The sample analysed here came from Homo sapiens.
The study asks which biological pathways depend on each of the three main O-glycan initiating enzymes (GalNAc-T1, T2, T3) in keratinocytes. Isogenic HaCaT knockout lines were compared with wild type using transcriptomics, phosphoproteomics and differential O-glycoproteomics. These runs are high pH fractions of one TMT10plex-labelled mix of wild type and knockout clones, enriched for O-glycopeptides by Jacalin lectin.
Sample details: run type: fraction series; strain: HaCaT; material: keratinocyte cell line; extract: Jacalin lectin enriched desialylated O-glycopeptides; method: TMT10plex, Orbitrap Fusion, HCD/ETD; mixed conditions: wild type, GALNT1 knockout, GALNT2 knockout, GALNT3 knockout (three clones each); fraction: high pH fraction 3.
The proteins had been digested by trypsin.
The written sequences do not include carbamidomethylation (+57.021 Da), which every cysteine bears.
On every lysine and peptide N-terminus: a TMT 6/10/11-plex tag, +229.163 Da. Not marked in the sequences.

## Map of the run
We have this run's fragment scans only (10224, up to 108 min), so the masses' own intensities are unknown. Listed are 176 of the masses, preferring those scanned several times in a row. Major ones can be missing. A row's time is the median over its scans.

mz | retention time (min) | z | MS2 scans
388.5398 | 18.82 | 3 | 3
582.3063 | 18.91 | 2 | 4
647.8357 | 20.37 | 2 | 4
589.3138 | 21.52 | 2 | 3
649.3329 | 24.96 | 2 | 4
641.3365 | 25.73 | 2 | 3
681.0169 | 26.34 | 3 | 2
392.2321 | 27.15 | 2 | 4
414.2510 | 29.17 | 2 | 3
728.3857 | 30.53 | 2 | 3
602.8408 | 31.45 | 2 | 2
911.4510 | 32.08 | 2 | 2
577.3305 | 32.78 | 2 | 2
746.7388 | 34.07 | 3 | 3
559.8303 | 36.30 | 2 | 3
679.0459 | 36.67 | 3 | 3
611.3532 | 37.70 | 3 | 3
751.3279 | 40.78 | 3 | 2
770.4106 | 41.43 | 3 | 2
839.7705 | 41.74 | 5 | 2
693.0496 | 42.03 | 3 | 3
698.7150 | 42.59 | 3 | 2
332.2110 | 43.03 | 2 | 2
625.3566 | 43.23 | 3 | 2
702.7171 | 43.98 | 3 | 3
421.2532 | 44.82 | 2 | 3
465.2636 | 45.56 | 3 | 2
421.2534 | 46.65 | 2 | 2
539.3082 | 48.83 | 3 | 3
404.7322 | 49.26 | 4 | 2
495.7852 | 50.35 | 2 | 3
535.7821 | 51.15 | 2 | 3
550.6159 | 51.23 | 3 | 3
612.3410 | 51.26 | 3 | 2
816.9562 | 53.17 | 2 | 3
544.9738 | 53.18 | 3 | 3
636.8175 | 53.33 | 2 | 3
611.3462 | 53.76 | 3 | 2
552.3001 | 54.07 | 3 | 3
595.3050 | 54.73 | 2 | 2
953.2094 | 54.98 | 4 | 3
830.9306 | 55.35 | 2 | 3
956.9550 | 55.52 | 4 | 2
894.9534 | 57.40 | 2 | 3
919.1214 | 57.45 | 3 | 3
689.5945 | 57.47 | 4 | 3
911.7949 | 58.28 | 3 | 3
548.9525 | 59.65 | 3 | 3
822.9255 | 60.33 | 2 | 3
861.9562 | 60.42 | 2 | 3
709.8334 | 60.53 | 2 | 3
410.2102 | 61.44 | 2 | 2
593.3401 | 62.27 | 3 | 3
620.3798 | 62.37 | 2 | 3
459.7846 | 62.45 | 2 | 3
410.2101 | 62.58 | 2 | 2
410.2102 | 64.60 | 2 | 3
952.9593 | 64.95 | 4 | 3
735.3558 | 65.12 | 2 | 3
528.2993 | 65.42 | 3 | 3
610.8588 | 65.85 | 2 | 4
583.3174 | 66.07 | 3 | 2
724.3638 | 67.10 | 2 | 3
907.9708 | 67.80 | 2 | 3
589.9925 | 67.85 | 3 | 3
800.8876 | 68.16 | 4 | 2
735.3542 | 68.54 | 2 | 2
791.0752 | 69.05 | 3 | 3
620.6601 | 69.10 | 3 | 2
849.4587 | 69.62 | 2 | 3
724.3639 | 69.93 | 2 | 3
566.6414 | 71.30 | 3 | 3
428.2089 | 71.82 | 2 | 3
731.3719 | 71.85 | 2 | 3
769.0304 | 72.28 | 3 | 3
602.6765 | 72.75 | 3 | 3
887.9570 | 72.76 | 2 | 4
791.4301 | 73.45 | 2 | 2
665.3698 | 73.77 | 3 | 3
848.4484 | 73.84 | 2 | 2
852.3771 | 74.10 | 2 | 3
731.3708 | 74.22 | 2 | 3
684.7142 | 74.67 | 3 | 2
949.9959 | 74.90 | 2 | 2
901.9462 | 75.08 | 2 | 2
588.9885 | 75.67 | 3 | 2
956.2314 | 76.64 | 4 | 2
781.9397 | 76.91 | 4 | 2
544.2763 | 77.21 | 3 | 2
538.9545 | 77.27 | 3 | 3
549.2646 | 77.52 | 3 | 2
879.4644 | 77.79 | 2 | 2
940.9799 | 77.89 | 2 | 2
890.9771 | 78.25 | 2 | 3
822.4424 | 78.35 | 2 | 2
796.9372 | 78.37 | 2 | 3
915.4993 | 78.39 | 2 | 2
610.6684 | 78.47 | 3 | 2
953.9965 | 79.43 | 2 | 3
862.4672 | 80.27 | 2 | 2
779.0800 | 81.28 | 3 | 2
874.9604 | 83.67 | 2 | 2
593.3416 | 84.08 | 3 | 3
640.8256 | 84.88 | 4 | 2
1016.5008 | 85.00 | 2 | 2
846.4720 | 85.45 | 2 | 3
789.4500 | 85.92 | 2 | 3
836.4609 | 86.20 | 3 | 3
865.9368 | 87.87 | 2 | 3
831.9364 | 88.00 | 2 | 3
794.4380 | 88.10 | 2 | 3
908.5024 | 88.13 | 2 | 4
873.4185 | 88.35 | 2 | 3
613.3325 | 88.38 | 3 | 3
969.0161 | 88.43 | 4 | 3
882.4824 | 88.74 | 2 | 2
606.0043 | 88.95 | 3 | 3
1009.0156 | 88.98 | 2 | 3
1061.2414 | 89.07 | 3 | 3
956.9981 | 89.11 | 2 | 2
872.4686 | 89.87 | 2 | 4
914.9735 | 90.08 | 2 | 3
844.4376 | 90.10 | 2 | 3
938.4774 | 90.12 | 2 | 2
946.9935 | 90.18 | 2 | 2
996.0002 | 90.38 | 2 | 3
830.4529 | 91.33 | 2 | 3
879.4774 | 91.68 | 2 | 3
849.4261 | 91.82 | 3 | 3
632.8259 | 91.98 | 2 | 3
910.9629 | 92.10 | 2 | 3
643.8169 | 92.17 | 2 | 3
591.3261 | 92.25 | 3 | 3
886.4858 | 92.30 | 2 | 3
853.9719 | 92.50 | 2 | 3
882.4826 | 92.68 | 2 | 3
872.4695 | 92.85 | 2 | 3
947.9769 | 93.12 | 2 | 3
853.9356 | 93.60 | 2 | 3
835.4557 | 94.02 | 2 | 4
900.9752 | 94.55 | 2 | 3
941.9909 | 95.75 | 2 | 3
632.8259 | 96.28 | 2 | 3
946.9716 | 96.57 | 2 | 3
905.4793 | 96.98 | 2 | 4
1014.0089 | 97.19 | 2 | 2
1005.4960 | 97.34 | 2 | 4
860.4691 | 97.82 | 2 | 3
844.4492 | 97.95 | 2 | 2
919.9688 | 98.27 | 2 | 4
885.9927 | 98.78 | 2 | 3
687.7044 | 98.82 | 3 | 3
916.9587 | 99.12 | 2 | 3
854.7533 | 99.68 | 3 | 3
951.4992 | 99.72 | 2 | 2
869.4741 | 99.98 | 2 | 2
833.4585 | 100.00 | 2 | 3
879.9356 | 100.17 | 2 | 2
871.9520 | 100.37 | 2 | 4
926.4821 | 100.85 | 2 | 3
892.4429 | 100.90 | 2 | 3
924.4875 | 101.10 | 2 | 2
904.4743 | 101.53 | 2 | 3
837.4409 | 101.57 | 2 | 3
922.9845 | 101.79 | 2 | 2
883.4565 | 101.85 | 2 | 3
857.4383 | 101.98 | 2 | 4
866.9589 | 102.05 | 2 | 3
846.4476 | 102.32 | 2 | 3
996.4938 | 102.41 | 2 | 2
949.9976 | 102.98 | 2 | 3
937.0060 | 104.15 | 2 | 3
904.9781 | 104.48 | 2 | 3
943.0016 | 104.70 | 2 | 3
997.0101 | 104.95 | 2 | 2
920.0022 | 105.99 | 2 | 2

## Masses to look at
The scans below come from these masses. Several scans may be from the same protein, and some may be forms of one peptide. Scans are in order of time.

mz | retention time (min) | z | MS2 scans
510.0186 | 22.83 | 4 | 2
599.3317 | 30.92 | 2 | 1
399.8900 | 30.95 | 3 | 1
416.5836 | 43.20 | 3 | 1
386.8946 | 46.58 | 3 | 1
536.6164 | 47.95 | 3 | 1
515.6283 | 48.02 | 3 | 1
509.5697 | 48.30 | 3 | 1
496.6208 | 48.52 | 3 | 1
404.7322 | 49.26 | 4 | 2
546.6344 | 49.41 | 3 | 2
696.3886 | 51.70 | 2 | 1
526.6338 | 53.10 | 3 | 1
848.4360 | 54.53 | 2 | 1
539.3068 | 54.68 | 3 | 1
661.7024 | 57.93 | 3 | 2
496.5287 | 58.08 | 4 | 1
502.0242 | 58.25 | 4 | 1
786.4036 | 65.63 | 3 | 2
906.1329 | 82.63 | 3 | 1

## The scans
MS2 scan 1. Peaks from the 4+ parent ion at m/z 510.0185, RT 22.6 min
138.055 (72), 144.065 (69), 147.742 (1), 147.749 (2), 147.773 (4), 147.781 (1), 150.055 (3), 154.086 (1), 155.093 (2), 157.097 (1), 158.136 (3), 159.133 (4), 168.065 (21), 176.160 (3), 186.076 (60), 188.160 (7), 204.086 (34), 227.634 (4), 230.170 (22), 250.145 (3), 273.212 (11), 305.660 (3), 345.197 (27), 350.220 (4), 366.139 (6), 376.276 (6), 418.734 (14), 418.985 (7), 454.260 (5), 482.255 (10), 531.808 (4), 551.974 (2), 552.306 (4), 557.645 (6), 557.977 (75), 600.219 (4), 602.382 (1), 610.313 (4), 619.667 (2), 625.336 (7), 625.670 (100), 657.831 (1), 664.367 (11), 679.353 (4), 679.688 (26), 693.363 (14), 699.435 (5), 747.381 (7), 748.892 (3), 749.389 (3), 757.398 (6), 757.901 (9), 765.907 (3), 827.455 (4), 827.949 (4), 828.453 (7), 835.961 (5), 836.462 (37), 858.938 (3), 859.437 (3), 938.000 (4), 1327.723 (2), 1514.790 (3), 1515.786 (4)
Match: DHQTTGSPSRK, carrying O-linked sugar of composition HexNAc1Hex1 (+365.132 Da) at an undetermined site (90%)
Annotated peaks:
mz,ion
376.276,y1+
531.808,y8++
1327.723,y10+
664.367,y10++
345.197,b1+
482.255,b2+
610.313,b3+
305.660,b3++
602.382,y3-NH3+
699.435,y4-NH3+
350.220,y4-NH3++
454.260,a2+
138.055,ox HexNAc fragment
144.065,ox HexNAc fragment
168.065,ox HexNAc-2H2O
186.076,ox HexNAc-H2O
204.086,ox HexNAc
366.139,ox HexHexNAc
418.734,Y0++++
557.977,Y0+++
625.670,Y1+++
836.462,Y0++
938.000,Y1++
679.688,prec+++
230.170,intact tag
418.985,Y0++++ M+1

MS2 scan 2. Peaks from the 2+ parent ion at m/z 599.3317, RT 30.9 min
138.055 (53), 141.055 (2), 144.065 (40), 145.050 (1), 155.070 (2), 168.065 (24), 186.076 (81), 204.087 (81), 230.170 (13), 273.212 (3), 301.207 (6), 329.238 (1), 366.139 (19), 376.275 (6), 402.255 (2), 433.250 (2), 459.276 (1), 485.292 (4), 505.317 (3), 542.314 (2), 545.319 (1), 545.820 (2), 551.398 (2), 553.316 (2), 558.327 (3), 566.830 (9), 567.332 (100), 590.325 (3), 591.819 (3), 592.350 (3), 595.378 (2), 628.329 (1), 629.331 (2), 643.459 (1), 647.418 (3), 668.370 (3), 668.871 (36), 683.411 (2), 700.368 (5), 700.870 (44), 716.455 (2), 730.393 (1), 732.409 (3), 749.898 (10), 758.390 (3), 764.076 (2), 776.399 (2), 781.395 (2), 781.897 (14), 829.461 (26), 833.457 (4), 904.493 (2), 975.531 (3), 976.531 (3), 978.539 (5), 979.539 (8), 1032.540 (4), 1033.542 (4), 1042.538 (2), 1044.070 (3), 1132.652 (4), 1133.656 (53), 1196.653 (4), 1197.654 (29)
Match: ATGM[+15.9949]SEK (90%)
Annotated peaks:
mz,ion
376.275,y1+
505.317,y2+
592.350,y3+
301.207,b1+
402.255,b2+
459.276,b3+
732.409,y5-CH4SO+
833.457,y6-CH4SO+
542.314,b4-CH4SO+
758.390,b6-CH4SO+
273.212,a1+
567.332,prec-CH4SO++
590.325,prec-H2O++
1197.654,prec+
230.170,intact tag

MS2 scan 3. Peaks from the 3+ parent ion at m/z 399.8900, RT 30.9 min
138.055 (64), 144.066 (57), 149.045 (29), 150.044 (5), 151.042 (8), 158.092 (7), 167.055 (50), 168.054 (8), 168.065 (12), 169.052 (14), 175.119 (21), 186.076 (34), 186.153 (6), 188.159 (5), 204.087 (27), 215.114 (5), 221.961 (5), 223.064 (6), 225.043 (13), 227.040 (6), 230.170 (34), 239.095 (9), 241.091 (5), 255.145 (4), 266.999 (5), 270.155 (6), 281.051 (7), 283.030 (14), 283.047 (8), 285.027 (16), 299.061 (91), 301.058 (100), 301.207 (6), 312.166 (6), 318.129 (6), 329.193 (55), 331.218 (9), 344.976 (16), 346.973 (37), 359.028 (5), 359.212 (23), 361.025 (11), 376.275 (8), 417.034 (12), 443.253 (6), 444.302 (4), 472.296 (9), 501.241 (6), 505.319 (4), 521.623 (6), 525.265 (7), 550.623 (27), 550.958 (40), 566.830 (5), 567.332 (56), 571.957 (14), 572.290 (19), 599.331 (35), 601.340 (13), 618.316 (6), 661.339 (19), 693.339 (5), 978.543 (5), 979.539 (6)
The same neutral mass as scan 2, in a different charge state and at about the same time. Shared peaks include that scan's b1+, y1+ and y2+.
Match: ATGM[+15.9949]SEK (85%)
Annotated peaks:
mz,ion
376.275,y1+
505.319,y2+
301.207,b1+
693.339,b5+
599.331,prec++
230.170,intact tag

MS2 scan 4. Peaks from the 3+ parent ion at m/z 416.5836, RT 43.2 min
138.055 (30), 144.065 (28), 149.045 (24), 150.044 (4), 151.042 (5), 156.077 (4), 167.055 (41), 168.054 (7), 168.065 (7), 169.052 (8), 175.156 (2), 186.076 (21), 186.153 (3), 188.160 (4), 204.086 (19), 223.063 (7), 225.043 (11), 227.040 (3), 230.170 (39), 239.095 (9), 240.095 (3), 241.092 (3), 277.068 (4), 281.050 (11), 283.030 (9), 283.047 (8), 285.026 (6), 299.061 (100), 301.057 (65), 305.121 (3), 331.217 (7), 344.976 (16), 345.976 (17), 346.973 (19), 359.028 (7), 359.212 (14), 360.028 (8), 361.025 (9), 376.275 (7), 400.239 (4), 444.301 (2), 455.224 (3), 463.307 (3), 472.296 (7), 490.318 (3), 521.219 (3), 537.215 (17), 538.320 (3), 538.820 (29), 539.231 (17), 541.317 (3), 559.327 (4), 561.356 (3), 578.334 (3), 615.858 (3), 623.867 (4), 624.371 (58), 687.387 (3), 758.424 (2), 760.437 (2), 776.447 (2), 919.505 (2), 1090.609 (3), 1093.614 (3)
Match: EISQANK (90%)
Annotated peaks:
mz,ion
376.275,y1+
490.318,y2+
561.356,y3+
776.447,y5+
359.212,b1+
472.296,b2+
559.327,b3+
687.387,b4+
758.424,b5+
541.317,b3-H2O+
331.217,a1+
444.301,a2+
624.371,prec++
230.170,intact tag

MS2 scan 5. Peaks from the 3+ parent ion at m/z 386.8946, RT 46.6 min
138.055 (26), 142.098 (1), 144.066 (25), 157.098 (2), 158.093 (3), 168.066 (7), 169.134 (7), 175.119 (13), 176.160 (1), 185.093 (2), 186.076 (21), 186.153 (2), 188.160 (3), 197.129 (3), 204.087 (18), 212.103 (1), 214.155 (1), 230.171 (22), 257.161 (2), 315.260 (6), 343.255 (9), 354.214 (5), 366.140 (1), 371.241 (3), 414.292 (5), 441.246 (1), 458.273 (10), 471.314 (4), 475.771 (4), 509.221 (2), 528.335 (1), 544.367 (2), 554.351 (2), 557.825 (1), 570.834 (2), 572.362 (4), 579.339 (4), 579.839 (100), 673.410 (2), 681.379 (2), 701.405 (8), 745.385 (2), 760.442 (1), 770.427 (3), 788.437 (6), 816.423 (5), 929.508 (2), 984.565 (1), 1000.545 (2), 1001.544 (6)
Match: LAGTESPVR (99%)
Annotated peaks:
mz,ion
175.119,y1+
371.241,y3+
458.273,y4+
745.385,y7+
816.423,y8+
343.255,b1+
414.292,b2+
471.314,b3+
572.362,b4+
701.405,b5+
788.437,b6+
984.565,b8+
158.093,y1-NH3+
257.161,y2-NH3+
354.214,y3-NH3+
441.246,y4-NH3+
554.351,b4-H2O+
770.427,b6-H2O+
315.260,a1+
544.367,a4+
673.410,a5+
760.442,a6+
579.839,prec++
230.171,intact tag

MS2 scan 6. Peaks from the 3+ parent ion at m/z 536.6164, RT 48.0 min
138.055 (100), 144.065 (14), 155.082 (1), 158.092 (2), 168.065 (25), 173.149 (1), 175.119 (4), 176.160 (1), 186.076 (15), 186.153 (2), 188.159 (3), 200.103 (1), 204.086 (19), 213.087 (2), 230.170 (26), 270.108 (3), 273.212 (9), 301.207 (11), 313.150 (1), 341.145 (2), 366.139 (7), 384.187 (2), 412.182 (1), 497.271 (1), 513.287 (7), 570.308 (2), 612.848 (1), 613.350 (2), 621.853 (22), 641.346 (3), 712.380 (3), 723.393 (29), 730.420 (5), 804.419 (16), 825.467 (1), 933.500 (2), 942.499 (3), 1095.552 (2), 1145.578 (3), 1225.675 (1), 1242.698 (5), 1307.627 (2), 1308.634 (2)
Match: APDGAALAT[+365.1322]AR (90%)
Annotated peaks:
mz,ion
175.119,y1+
730.420,y8+
942.499,y10+
301.207,b1+
513.287,b3+
570.308,b4+
641.346,b5+
712.380,b6+
825.467,b7+
158.092,y1-NH3+
273.212,a1+
613.350,a5+
138.055,ox HexNAc fragment
144.065,ox HexNAc fragment
168.065,ox HexNAc-2H2O
186.076,ox HexNAc-H2O
204.086,ox HexNAc
366.139,ox HexHexNAc
621.853,Y0++
723.393,Y1++
1242.698,Y0+
804.419,prec++
200.103,internal GAA
213.087,internal PD
270.108,internal PDG
341.145,internal PDGA
412.182,internal PDGAA
230.170,intact tag

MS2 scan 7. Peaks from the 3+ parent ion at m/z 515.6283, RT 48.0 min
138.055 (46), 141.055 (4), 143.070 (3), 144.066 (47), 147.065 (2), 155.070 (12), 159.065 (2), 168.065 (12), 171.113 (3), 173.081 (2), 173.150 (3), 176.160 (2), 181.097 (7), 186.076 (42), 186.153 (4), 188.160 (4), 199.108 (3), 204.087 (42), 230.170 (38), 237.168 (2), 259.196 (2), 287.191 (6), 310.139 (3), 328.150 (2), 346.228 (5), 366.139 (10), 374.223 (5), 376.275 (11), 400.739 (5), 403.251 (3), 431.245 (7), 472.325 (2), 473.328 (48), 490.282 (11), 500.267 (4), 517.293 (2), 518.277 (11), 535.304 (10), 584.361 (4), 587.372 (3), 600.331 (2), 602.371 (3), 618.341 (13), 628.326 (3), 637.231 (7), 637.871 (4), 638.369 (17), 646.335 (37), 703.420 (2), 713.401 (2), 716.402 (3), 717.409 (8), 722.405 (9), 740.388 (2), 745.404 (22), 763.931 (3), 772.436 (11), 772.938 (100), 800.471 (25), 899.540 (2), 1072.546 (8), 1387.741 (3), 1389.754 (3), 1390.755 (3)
Match: GSGSQVPTEPK (99%)
Annotated peaks:
mz,ion
376.275,y1+
473.328,y2+
237.168,y2++
602.371,y3+
703.420,y4+
800.471,y5+
400.739,y5++
899.540,y6+
287.191,b1+
374.223,b2+
431.245,b3+
518.277,b4+
646.335,b5+
745.404,b6+
1072.546,b9+
584.361,y3-H2O+
500.267,b4-H2O+
628.326,b5-H2O+
259.196,a1+
346.228,a2+
403.251,a3+
490.282,a4+
618.341,a5+
717.409,a6+
772.938,prec++
310.139,internal PTE-H2O
328.150,internal PTE
230.170,intact tag

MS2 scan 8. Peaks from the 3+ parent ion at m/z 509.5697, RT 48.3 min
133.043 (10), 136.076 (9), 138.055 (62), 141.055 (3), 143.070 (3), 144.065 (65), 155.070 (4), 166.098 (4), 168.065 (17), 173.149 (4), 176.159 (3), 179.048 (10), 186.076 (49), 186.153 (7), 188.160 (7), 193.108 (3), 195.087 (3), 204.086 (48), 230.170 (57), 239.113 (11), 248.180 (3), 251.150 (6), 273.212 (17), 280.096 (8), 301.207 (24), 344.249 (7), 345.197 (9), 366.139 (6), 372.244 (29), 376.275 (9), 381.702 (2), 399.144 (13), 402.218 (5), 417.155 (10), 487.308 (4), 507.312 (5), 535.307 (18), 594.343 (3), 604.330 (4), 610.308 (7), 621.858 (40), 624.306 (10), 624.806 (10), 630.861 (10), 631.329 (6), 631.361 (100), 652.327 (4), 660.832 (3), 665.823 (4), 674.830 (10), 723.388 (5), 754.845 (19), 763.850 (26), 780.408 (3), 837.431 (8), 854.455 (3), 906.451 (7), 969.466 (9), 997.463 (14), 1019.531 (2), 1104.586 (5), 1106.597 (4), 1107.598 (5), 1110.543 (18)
Match: AAYSTGGCLHTC (99%)
Annotated peaks:
mz,ion
179.048,y1+
280.096,y2+
417.155,y3+
301.207,b1+
372.244,b2+
535.307,b3+
723.388,b5+
780.408,b6+
837.431,b7+
997.463,b8+
1110.543,b9+
624.306,b10++
674.830,b11++
399.144,y3-H2O+
604.330,b4-H2O+
665.823,b11-H2O++
273.212,a1+
344.249,a2+
507.312,a3+
969.466,a8+
763.850,prec++
133.043,immonium C(cam)
136.076,immonium Y
230.170,intact tag
624.806,b10++ M+1

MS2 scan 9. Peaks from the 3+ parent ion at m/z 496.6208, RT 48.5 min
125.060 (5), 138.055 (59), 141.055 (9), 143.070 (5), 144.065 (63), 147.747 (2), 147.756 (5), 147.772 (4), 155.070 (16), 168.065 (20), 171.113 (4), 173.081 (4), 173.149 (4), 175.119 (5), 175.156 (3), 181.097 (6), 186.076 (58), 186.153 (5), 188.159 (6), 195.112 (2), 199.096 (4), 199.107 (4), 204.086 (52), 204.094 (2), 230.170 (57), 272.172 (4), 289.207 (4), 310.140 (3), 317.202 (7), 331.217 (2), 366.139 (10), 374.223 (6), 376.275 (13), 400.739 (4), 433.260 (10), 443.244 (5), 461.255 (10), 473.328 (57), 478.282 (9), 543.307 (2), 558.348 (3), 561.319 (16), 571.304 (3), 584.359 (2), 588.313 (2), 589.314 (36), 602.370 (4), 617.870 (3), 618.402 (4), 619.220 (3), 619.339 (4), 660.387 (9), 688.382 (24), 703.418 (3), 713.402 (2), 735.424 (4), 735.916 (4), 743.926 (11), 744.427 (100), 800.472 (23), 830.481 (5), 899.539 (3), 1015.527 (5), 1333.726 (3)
Against scan 7, the neutral mass is about 57.02 Da lighter. Shared peaks include that scan's y1+, y2+, y3+, y4+, y5+, y5++ and y6+. Shifted by that mass: scan 7's b2+ to 317.202 (b1+ here), b3+ to 374.223 (b2+ here), b4+ to 461.255 (b3+ here), b5+ to 589.314 (b4+ here), b6+ to 688.382 (b5+ here).
Match: SGSQVPTEPK (99%)
Annotated peaks:
mz,ion
376.275,y1+
473.328,y2+
602.370,y3+
703.418,y4+
800.472,y5+
400.739,y5++
899.539,y6+
317.202,b1+
374.223,b2+
461.255,b3+
589.314,b4+
688.382,b5+
1015.527,b8+
584.359,y3-H2O+
443.244,b3-H2O+
571.304,b4-H2O+
289.207,a1+
433.260,a3+
561.319,a4+
660.387,a5+
744.427,prec++
230.170,intact tag

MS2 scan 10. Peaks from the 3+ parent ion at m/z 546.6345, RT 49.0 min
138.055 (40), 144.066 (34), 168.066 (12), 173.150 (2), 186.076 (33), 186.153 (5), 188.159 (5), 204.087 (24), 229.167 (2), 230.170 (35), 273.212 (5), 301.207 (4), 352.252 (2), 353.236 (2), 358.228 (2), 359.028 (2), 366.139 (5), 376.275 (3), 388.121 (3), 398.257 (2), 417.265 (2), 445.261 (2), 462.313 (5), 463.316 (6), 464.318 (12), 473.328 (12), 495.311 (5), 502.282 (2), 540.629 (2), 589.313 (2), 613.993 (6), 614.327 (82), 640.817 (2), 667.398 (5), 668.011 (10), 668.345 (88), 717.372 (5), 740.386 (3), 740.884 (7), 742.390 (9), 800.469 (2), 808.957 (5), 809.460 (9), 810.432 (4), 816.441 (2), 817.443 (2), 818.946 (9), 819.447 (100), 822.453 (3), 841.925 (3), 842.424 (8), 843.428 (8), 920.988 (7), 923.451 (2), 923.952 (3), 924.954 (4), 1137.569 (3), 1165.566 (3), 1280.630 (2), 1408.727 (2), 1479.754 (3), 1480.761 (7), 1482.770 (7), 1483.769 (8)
Match: AGSGSQVPTEPK plus a sodium ion in place of a proton (+21.982 Da), site not determined (40%)
Annotated peaks:
mz,ion
376.275,y1+
473.328,y2+
822.453,y5+
301.207,b1+
358.228,b2+
445.261,b3+
502.282,b4+
589.313,b5+
717.372,b6+
816.441,b7+
1165.566,b10+
273.212,a1+
417.265,a3+
1137.569,a10+
540.629,prec-H2O+++
819.447,prec++
230.170,intact tag

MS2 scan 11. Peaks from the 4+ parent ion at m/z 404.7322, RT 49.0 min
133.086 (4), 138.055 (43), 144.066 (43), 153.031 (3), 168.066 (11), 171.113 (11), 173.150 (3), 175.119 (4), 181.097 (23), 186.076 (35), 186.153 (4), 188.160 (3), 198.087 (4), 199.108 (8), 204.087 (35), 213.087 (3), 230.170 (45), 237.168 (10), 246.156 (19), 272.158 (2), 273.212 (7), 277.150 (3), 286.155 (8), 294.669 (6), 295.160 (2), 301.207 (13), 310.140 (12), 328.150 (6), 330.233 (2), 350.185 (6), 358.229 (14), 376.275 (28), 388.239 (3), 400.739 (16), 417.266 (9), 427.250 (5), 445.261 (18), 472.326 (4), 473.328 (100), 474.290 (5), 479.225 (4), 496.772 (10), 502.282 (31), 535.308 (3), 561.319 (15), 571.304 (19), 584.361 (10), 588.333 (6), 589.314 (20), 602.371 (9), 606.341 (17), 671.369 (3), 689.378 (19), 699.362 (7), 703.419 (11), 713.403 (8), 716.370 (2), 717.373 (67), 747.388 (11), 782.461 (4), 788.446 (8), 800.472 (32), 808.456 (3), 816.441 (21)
Relative to scan 7, the neutral mass is about 71.04 Da heavier. The peaks in common include that scan's y1+, y2+, y2++, y3+, y4+, y5+ and y5++. Moved by the same mass: scan 7's b1+ to 358.229 (b2+ here), b2+ to 445.261 (b3+ here), b3+ to 502.282 (b4+ here), b4+ to 589.314 (b5+ here), b5+ to 717.373 (b6+ here).
Match: AGSGSQVPTEPK (99%)
Annotated peaks:
mz,ion
376.275,y1+
473.328,y2+
237.168,y2++
602.371,y3+
703.419,y4+
800.472,y5+
400.739,y5++
301.207,b1+
358.229,b2+
445.261,b3+
502.282,b4+
589.314,b5+
717.373,b6+
816.441,b7+
584.361,y3-H2O+
782.461,y5-H2O+
427.250,b3-H2O+
571.304,b5-H2O+
699.362,b6-H2O+
273.212,a1+
330.233,a2+
417.266,a3+
474.290,a4+
561.319,a5+
689.378,a6+
788.446,a7+
808.456,prec++
171.113,internal PT-CO
181.097,internal PT-H2O
199.108,internal PT
310.140,internal PTE-H2O
328.150,internal PTE
230.170,intact tag

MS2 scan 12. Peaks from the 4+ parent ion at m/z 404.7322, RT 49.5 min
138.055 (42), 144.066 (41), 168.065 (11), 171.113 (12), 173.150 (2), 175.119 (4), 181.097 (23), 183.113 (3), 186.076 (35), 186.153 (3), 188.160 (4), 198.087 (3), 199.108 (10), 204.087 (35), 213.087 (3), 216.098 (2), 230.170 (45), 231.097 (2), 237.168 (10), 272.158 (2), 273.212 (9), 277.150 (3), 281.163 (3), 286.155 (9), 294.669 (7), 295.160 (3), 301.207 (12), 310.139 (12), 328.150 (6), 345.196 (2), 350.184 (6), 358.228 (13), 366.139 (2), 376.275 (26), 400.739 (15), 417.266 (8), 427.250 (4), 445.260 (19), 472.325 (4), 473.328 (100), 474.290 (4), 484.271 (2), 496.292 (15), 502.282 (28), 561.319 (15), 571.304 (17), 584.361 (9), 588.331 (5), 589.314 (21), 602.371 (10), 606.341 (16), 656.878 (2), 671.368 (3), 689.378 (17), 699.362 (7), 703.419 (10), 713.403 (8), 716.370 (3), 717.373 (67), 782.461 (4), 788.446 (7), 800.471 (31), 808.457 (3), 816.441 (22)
Same precursor as scan 11. Shared peaks include scan 11's b7+, y1+, y2+, y2++, y3+, y4+, y5+ and y5++.
Match: AGSGSQVPTEPK (99%)
Annotated peaks:
mz,ion
376.275,y1+
473.328,y2+
237.168,y2++
602.371,y3+
703.419,y4+
800.471,y5+
400.739,y5++
301.207,b1+
358.228,b2+
445.260,b3+
502.282,b4+
589.314,b5+
717.373,b6+
816.441,b7+
584.361,y3-H2O+
782.461,y5-H2O+
427.250,b3-H2O+
484.271,b4-H2O+
571.304,b5-H2O+
699.362,b6-H2O+
273.212,a1+
417.266,a3+
474.290,a4+
561.319,a5+
689.378,a6+
788.446,a7+
808.457,prec++
171.113,internal PT-CO
181.097,internal PT-H2O
198.087,internal SQ-H2O
199.108,internal PT
213.087,internal TE-H2O
216.098,internal SQ
231.097,internal TE
310.139,internal PTE-H2O
328.150,internal PTE
230.170,intact tag

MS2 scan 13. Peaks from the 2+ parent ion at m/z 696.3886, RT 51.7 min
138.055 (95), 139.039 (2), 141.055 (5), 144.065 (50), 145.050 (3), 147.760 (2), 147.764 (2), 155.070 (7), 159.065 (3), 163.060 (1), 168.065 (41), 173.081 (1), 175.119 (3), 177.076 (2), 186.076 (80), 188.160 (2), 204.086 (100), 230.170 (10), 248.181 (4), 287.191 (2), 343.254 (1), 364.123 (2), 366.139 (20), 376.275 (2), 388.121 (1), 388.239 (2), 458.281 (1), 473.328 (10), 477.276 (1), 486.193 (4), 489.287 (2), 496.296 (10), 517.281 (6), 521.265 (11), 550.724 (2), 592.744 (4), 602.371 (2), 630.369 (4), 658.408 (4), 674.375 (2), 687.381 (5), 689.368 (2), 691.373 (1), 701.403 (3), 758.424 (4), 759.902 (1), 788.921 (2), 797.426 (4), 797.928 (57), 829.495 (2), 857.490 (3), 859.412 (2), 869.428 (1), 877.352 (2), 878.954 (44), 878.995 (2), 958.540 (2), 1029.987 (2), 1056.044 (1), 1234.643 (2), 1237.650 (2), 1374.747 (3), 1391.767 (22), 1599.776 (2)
Match: GTELAGVTTTGR (90%)
Annotated peaks:
mz,ion
175.119,y1+
691.373,y7+
287.191,b1+
388.239,b2+
517.281,b3+
630.369,b4+
701.403,b5+
758.424,b6+
857.490,b7+
958.540,b8+
489.287,a3+
602.371,a4+
829.495,a7+
687.381,prec-H2O++
1391.767,prec+
230.170,intact tag

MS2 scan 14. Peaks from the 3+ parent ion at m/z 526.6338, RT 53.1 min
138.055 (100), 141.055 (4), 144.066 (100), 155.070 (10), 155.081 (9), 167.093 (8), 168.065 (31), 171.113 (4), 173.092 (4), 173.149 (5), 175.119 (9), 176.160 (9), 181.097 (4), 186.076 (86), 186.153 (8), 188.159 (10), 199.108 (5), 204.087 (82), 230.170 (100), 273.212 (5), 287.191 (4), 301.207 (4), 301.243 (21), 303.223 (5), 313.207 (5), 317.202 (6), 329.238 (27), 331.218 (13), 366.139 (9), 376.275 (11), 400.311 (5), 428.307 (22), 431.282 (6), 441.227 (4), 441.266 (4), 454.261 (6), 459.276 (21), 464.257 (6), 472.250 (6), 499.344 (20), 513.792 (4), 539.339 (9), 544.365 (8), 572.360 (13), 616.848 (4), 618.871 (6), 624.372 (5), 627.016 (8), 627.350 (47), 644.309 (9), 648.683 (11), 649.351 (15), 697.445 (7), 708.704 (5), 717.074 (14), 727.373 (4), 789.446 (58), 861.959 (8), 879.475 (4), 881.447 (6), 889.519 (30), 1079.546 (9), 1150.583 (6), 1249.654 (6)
Match: VVAPTPGPGTPAER (90%)
Annotated peaks:
mz,ion
175.119,y1+
472.250,y4+
727.373,y7+
881.447,y9+
441.227,y9++
1079.546,y11+
1150.583,y12+
1249.654,y13+
329.238,b1+
428.307,b2+
499.344,b3+
697.445,b5+
301.243,a1+
400.311,a2+
789.446,prec++
230.170,intact tag

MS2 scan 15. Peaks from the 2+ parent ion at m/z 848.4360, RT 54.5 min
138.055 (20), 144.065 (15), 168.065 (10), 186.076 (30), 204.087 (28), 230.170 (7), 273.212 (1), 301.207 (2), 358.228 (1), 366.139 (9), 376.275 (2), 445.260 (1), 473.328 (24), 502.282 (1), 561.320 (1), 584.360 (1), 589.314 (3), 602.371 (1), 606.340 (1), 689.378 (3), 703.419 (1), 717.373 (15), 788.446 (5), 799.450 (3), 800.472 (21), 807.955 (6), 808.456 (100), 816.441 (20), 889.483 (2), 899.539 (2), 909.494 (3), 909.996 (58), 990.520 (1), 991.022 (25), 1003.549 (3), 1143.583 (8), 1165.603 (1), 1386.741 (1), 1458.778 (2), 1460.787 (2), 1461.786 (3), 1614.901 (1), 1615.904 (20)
Compared with scan 11, the neutral mass is about 79.96 Da heavier. The peaks in common include that scan's b3+, b4+, b5+, b6+, b7+, y1+, y2+ and y3+.
Match: AGSGSQVPT[+79.9663]EPK (75%); alternatively AGSGS[+79.9663]QVPTEPK (15%)
Annotated peaks (best match):
mz,ion
376.275,y1+
473.328,y2+
602.371,y3+
301.207,b1+
358.228,b2+
445.260,b3+
502.282,b4+
589.314,b5+
717.373,b6+
816.441,b7+
584.360,y3-H2O+
273.212,a1+
561.320,a5+
689.378,a6+
788.446,a7+
799.450,prec-H3PO4++
230.170,intact tag

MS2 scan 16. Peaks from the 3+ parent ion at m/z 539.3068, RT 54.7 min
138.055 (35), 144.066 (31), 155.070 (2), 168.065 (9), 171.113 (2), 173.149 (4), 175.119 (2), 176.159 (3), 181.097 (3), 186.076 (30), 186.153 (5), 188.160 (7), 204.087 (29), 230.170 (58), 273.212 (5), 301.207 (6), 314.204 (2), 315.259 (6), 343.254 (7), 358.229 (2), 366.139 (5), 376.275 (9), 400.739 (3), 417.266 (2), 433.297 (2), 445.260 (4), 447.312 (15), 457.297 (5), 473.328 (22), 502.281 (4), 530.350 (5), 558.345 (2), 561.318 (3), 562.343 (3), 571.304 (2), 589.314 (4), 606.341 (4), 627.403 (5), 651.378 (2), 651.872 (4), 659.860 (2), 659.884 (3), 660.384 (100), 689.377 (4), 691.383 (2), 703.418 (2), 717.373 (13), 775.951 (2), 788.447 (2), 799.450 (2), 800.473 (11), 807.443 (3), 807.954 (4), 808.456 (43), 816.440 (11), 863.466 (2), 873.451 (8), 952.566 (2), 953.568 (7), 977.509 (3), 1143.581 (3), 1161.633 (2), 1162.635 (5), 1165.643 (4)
Same neutral mass as scan 11, at another charge, but 6 min later. Recurring here: scan 11's b5+, b6+, b7+, y1+, y2+, y4+, y5+ and y5++.
Match: AGSGSQVPTEPK (99%)
Annotated peaks:
mz,ion
376.275,y1+
473.328,y2+
703.418,y4+
800.473,y5+
400.739,y5++
301.207,b1+
358.229,b2+
445.260,b3+
502.281,b4+
589.314,b5+
717.373,b6+
816.440,b7+
1143.581,b10+
571.304,b5-H2O+
273.212,a1+
417.266,a3+
561.318,a5+
689.377,a6+
788.447,a7+
808.456,prec++
230.170,intact tag

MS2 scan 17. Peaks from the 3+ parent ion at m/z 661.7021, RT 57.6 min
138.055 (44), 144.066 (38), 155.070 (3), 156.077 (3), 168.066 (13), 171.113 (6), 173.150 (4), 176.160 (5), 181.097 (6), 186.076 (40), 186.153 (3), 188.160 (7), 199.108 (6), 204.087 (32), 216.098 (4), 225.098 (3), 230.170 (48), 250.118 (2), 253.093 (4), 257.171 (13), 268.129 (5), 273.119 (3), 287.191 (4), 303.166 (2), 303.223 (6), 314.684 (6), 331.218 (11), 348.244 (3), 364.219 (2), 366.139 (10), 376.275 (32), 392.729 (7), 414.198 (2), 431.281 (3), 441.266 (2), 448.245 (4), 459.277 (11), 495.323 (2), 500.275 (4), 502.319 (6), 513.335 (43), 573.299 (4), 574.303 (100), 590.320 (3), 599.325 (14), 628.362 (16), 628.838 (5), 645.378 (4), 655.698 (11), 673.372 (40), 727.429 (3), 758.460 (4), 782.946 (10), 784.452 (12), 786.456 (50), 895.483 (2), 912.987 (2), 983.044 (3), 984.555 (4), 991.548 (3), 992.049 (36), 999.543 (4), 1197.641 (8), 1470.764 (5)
Match: TQDVLPTSQGVDHK (99%)
Annotated peaks:
mz,ion
376.275,y1+
513.335,y2+
257.171,y2++
628.362,y3+
314.684,y3++
727.429,y4+
364.219,y4++
784.452,y5+
392.729,y5++
999.543,y7+
500.275,y7++
1197.641,y9+
599.325,y9++
331.218,b1+
459.277,b2+
574.303,b3+
673.372,b4+
786.456,b5+
984.555,b7+
1470.764,b12+
495.323,y2-H2O+
895.483,y6-NH3+
448.245,y6-NH3++
590.320,y9-H2O++
441.266,b2-H2O+
303.223,a1+
431.281,a2+
645.378,a4+
758.460,a5+
655.698,prec-H2O+++
992.049,prec++
171.113,internal PT-CO
181.097,internal PT-H2O
199.108,internal PT
216.098,internal SQ
225.098,internal DH-CO
253.093,internal DH
273.119,internal SQG
414.198,internal PTSQ
230.170,intact tag

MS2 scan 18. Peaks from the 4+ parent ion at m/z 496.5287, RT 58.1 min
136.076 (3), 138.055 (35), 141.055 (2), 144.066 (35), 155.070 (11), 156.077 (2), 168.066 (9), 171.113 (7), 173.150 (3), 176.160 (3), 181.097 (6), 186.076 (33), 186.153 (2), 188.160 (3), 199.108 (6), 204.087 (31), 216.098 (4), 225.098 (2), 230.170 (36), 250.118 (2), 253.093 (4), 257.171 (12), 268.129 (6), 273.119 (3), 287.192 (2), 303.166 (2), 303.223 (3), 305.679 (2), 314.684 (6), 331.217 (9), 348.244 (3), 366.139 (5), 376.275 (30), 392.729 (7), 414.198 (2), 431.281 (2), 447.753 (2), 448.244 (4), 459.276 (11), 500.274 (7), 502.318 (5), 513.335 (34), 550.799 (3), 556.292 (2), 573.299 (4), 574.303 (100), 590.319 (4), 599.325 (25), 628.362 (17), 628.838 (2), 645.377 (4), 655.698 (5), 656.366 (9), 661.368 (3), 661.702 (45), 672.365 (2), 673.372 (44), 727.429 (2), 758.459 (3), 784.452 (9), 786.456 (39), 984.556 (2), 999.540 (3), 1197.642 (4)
Same neutral mass as scan 17, at another charge and at about the same time. Shared peaks include scan 17's y3++, y4+, y5+, y5++, y7+, y7++, y9+ and y9++.
Match: TQDVLPTSQGVDHK (99%)
Annotated peaks:
mz,ion
376.275,y1+
513.335,y2+
257.171,y2++
628.362,y3+
314.684,y3++
727.429,y4+
784.452,y5+
392.729,y5++
999.540,y7+
500.274,y7++
550.799,y8++
1197.642,y9+
599.325,y9++
331.217,b1+
459.276,b2+
574.303,b3+
673.372,b4+
786.456,b5+
984.556,b7+
305.679,y3-H2O++
447.753,y6-H2O++
448.244,y6-NH3++
590.319,y9-H2O++
556.292,b3-H2O+
303.223,a1+
431.281,a2+
645.377,a4+
758.459,a5+
661.702,prec+++
171.113,internal PT-CO
181.097,internal PT-H2O
199.108,internal PT
216.098,internal SQ
225.098,internal DH-CO
253.093,internal DH
273.119,internal SQG
414.198,internal PTSQ
230.170,intact tag

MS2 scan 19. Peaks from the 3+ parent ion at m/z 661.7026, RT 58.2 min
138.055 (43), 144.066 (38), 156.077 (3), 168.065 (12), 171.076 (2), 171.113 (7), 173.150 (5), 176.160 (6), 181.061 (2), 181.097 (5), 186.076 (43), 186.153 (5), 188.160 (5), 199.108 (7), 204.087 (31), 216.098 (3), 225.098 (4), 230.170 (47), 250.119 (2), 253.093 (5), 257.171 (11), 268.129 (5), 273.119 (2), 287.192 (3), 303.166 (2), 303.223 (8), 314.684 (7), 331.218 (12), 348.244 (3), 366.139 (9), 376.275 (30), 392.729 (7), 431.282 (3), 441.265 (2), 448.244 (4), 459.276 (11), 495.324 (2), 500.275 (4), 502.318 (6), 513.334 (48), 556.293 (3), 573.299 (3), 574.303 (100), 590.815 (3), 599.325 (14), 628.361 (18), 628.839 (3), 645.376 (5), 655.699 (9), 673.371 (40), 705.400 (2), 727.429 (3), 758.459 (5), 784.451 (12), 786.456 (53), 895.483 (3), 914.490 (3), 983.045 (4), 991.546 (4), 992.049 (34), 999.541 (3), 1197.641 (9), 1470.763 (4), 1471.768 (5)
The same neutral mass as scan 18, in a different charge state and at about the same time. Shared peaks include that scan's y3++, y4+, y5+, y5++, y7+, y7++, y9+ and y9++.
Match: TQDVLPTSQGVDHK (99%)
Annotated peaks:
mz,ion
376.275,y1+
513.334,y2+
257.171,y2++
628.361,y3+
314.684,y3++
727.429,y4+
784.451,y5+
392.729,y5++
999.541,y7+
500.275,y7++
1197.641,y9+
599.325,y9++
705.400,y11++
331.218,b1+
459.276,b2+
574.303,b3+
673.371,b4+
786.456,b5+
1470.763,b12+
495.324,y2-H2O+
895.483,y6-NH3+
448.244,y6-NH3++
590.815,y9-NH3++
441.265,b2-H2O+
556.293,b3-H2O+
303.223,a1+
431.282,a2+
645.376,a4+
758.459,a5+
655.699,prec-H2O+++
992.049,prec++
171.113,internal PT-CO
181.097,internal PT-H2O
199.108,internal PT
216.098,internal SQ
225.098,internal DH-CO
253.093,internal DH
273.119,internal SQG
230.170,intact tag
1471.768,b12+ M+1

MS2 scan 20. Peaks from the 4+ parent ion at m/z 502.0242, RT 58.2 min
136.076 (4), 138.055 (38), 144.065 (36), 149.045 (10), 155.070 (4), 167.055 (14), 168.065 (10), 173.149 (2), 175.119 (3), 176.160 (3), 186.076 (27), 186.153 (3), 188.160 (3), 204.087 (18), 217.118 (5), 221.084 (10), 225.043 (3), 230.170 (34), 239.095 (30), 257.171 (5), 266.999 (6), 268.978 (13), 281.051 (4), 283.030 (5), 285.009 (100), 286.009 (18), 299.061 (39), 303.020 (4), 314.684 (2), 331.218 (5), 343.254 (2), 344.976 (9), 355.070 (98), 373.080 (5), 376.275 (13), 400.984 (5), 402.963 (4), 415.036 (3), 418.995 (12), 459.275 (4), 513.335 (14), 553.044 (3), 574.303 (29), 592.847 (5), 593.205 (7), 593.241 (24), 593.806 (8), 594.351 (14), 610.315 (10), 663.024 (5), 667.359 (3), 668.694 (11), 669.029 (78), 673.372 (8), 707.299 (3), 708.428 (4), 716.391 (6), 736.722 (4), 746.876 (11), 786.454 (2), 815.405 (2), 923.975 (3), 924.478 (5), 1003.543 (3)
Match: TQDVLPTSQGVDHK and a sodium ion in place of a proton (+21.982 Da), position not fixed by the fragments (40%)
Annotated peaks:
mz,ion
376.275,y1+
513.335,y2+
257.171,y2++
610.315,y9++
716.391,y11++
331.218,b1+
459.275,b2+
574.303,b3+
673.372,b4+
786.454,b5+
815.405,b13++
669.029,prec+++
230.170,intact tag

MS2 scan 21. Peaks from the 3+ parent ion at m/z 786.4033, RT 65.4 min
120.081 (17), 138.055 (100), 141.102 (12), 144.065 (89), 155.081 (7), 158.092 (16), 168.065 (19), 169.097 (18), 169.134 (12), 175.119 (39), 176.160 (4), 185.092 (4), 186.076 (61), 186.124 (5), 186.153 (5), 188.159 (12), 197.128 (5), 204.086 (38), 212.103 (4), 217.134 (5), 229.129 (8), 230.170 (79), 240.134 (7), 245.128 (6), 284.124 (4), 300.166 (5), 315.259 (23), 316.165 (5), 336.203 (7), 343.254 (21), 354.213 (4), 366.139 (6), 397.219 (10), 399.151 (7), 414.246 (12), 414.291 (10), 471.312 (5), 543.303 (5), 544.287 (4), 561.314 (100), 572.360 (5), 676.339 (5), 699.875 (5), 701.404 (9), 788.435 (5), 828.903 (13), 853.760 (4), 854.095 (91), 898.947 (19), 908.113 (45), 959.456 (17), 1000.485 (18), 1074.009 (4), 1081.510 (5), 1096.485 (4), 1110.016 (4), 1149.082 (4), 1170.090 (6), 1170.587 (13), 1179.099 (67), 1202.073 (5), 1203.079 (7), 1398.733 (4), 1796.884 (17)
Compared with scan 5, the neutral mass is about 1198.53 Da heavier. Recurring here: scan 5's b1+, b2+, b3+, b4+, b5+, b6+ and y1+.
Match: LAGTESPVREEPGEDFPAAR (99%)
Annotated peaks:
mz,ion
175.119,y1+
414.246,y4+
561.314,y5+
676.339,y6+
959.456,y9+
828.903,y15++
343.254,b1+
414.291,b2+
471.312,b3+
572.360,b4+
701.404,b5+
788.435,b6+
1398.733,b11+
699.875,b11++
1796.884,b15+
898.947,b15++
158.092,y1-NH3+
229.129,y2-NH3+
300.166,y3-NH3+
397.219,y4-NH3+
544.287,y5-NH3+
315.259,a1+
1179.099,prec++
240.134,internal PAA
284.124,internal EPG
316.165,internal FPA
399.151,internal PGED
120.081,immonium F
230.170,intact tag

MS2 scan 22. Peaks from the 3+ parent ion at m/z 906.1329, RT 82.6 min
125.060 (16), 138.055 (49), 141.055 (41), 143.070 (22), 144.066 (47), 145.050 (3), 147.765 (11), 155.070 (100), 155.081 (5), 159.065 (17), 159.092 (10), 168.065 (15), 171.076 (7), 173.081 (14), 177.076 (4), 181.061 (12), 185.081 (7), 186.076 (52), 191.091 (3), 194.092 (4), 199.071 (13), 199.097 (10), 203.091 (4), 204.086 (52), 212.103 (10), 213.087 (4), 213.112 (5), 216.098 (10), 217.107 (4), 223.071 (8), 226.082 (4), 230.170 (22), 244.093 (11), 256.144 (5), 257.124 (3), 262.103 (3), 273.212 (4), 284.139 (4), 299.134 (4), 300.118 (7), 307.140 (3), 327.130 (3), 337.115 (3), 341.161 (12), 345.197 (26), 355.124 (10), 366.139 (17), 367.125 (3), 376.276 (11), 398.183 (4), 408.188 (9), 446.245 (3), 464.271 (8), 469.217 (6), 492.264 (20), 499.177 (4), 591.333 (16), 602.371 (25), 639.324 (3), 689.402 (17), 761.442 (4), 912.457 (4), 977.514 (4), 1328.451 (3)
Match: DFVVASETSDCVVSSTLSPEK picked at isotope +1 (75%)
Annotated peaks:
mz,ion
376.276,y1+
602.371,y3+
689.402,y4+
345.197,b1+
492.264,b2+
591.333,b3+
761.442,b5+
977.514,b7+
464.271,a2+
230.170,intact tag

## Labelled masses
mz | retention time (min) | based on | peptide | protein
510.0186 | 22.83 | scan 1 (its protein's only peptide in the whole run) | DHQTTGSPSRK plus O-linked sugar of composition HexNAc1Hex1 (+365.132 Da), site not determined | FLRT3 (rests on one peptide)
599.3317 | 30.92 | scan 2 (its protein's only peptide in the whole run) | ATGM[+15.9949]SEK | LRP4 (rests on one peptide)
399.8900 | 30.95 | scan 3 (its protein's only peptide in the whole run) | ATGM[+15.9949]SEK | LRP4 (rests on one peptide)
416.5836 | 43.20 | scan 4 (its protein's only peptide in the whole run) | EISQANK | C1GALT1 (rests on one peptide)
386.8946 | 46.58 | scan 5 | LAGTESPVR | TFRC
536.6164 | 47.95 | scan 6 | APDGAALAT[+365.1322]AR | LRP11
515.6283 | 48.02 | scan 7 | GSGSQVPTEPK | SDC4
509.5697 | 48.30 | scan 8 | AAYSTGGCLHTC | LRP11
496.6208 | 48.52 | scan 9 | SGSQVPTEPK | SDC4
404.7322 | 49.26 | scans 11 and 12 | AGSGSQVPTEPK | SDC4
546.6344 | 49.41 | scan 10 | AGSGSQVPTEPK, carrying a sodium ion in place of a proton (+21.982 Da) at an undetermined site (only a guess) | SDC4, if the peptide is right
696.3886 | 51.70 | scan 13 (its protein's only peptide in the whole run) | GTELAGVTTTGR | SLC22A23 (rests on one peptide)
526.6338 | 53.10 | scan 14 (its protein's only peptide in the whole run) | VVAPTPGPGTPAER | BACE2 (rests on one peptide)
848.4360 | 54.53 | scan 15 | AGSGSQVPT[+79.9663]EPK (site uncertain) | SDC4
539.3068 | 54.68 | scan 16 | AGSGSQVPTEPK | SDC4
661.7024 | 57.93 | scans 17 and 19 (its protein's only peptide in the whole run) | TQDVLPTSQGVDHK | ROBO1 (rests on one peptide)
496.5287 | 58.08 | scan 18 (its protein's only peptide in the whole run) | TQDVLPTSQGVDHK | ROBO1 (rests on one peptide)
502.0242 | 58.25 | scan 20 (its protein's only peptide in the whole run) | TQDVLPTSQGVDHK with a sodium ion in place of a proton (+21.982 Da) (unlocalised) (only a guess) | ROBO1, if the peptide is right (rests on one peptide)
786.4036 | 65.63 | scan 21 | LAGTESPVREEPGEDFPAAR | TFRC
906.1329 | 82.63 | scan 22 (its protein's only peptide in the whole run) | DFVVASETSDCVVSSTLSPEK picked at isotope +1 (uncertain) | KITLG, if the peptide is right (rests on one peptide)

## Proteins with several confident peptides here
- Scans 5 and 21: 2 peptides of Transferrin receptor protein 1 (TFRC, P02786). These scans cover residues 101-120 of its 760 residues.
- Scans 6 and 8: 2 peptides of Low-density lipoprotein receptor-related protein 11 (LRP11, Q86VZ4). These scans cover residues 189-199 and 299-310 of its 500 residues.
- Scans 7, 9, 11, 12, 15 and 16: 3 peptides of Syndecan-4 (SDC4, P31431). These scans cover residues 93-104 of its 198 residues. Scan 10 may belong here too.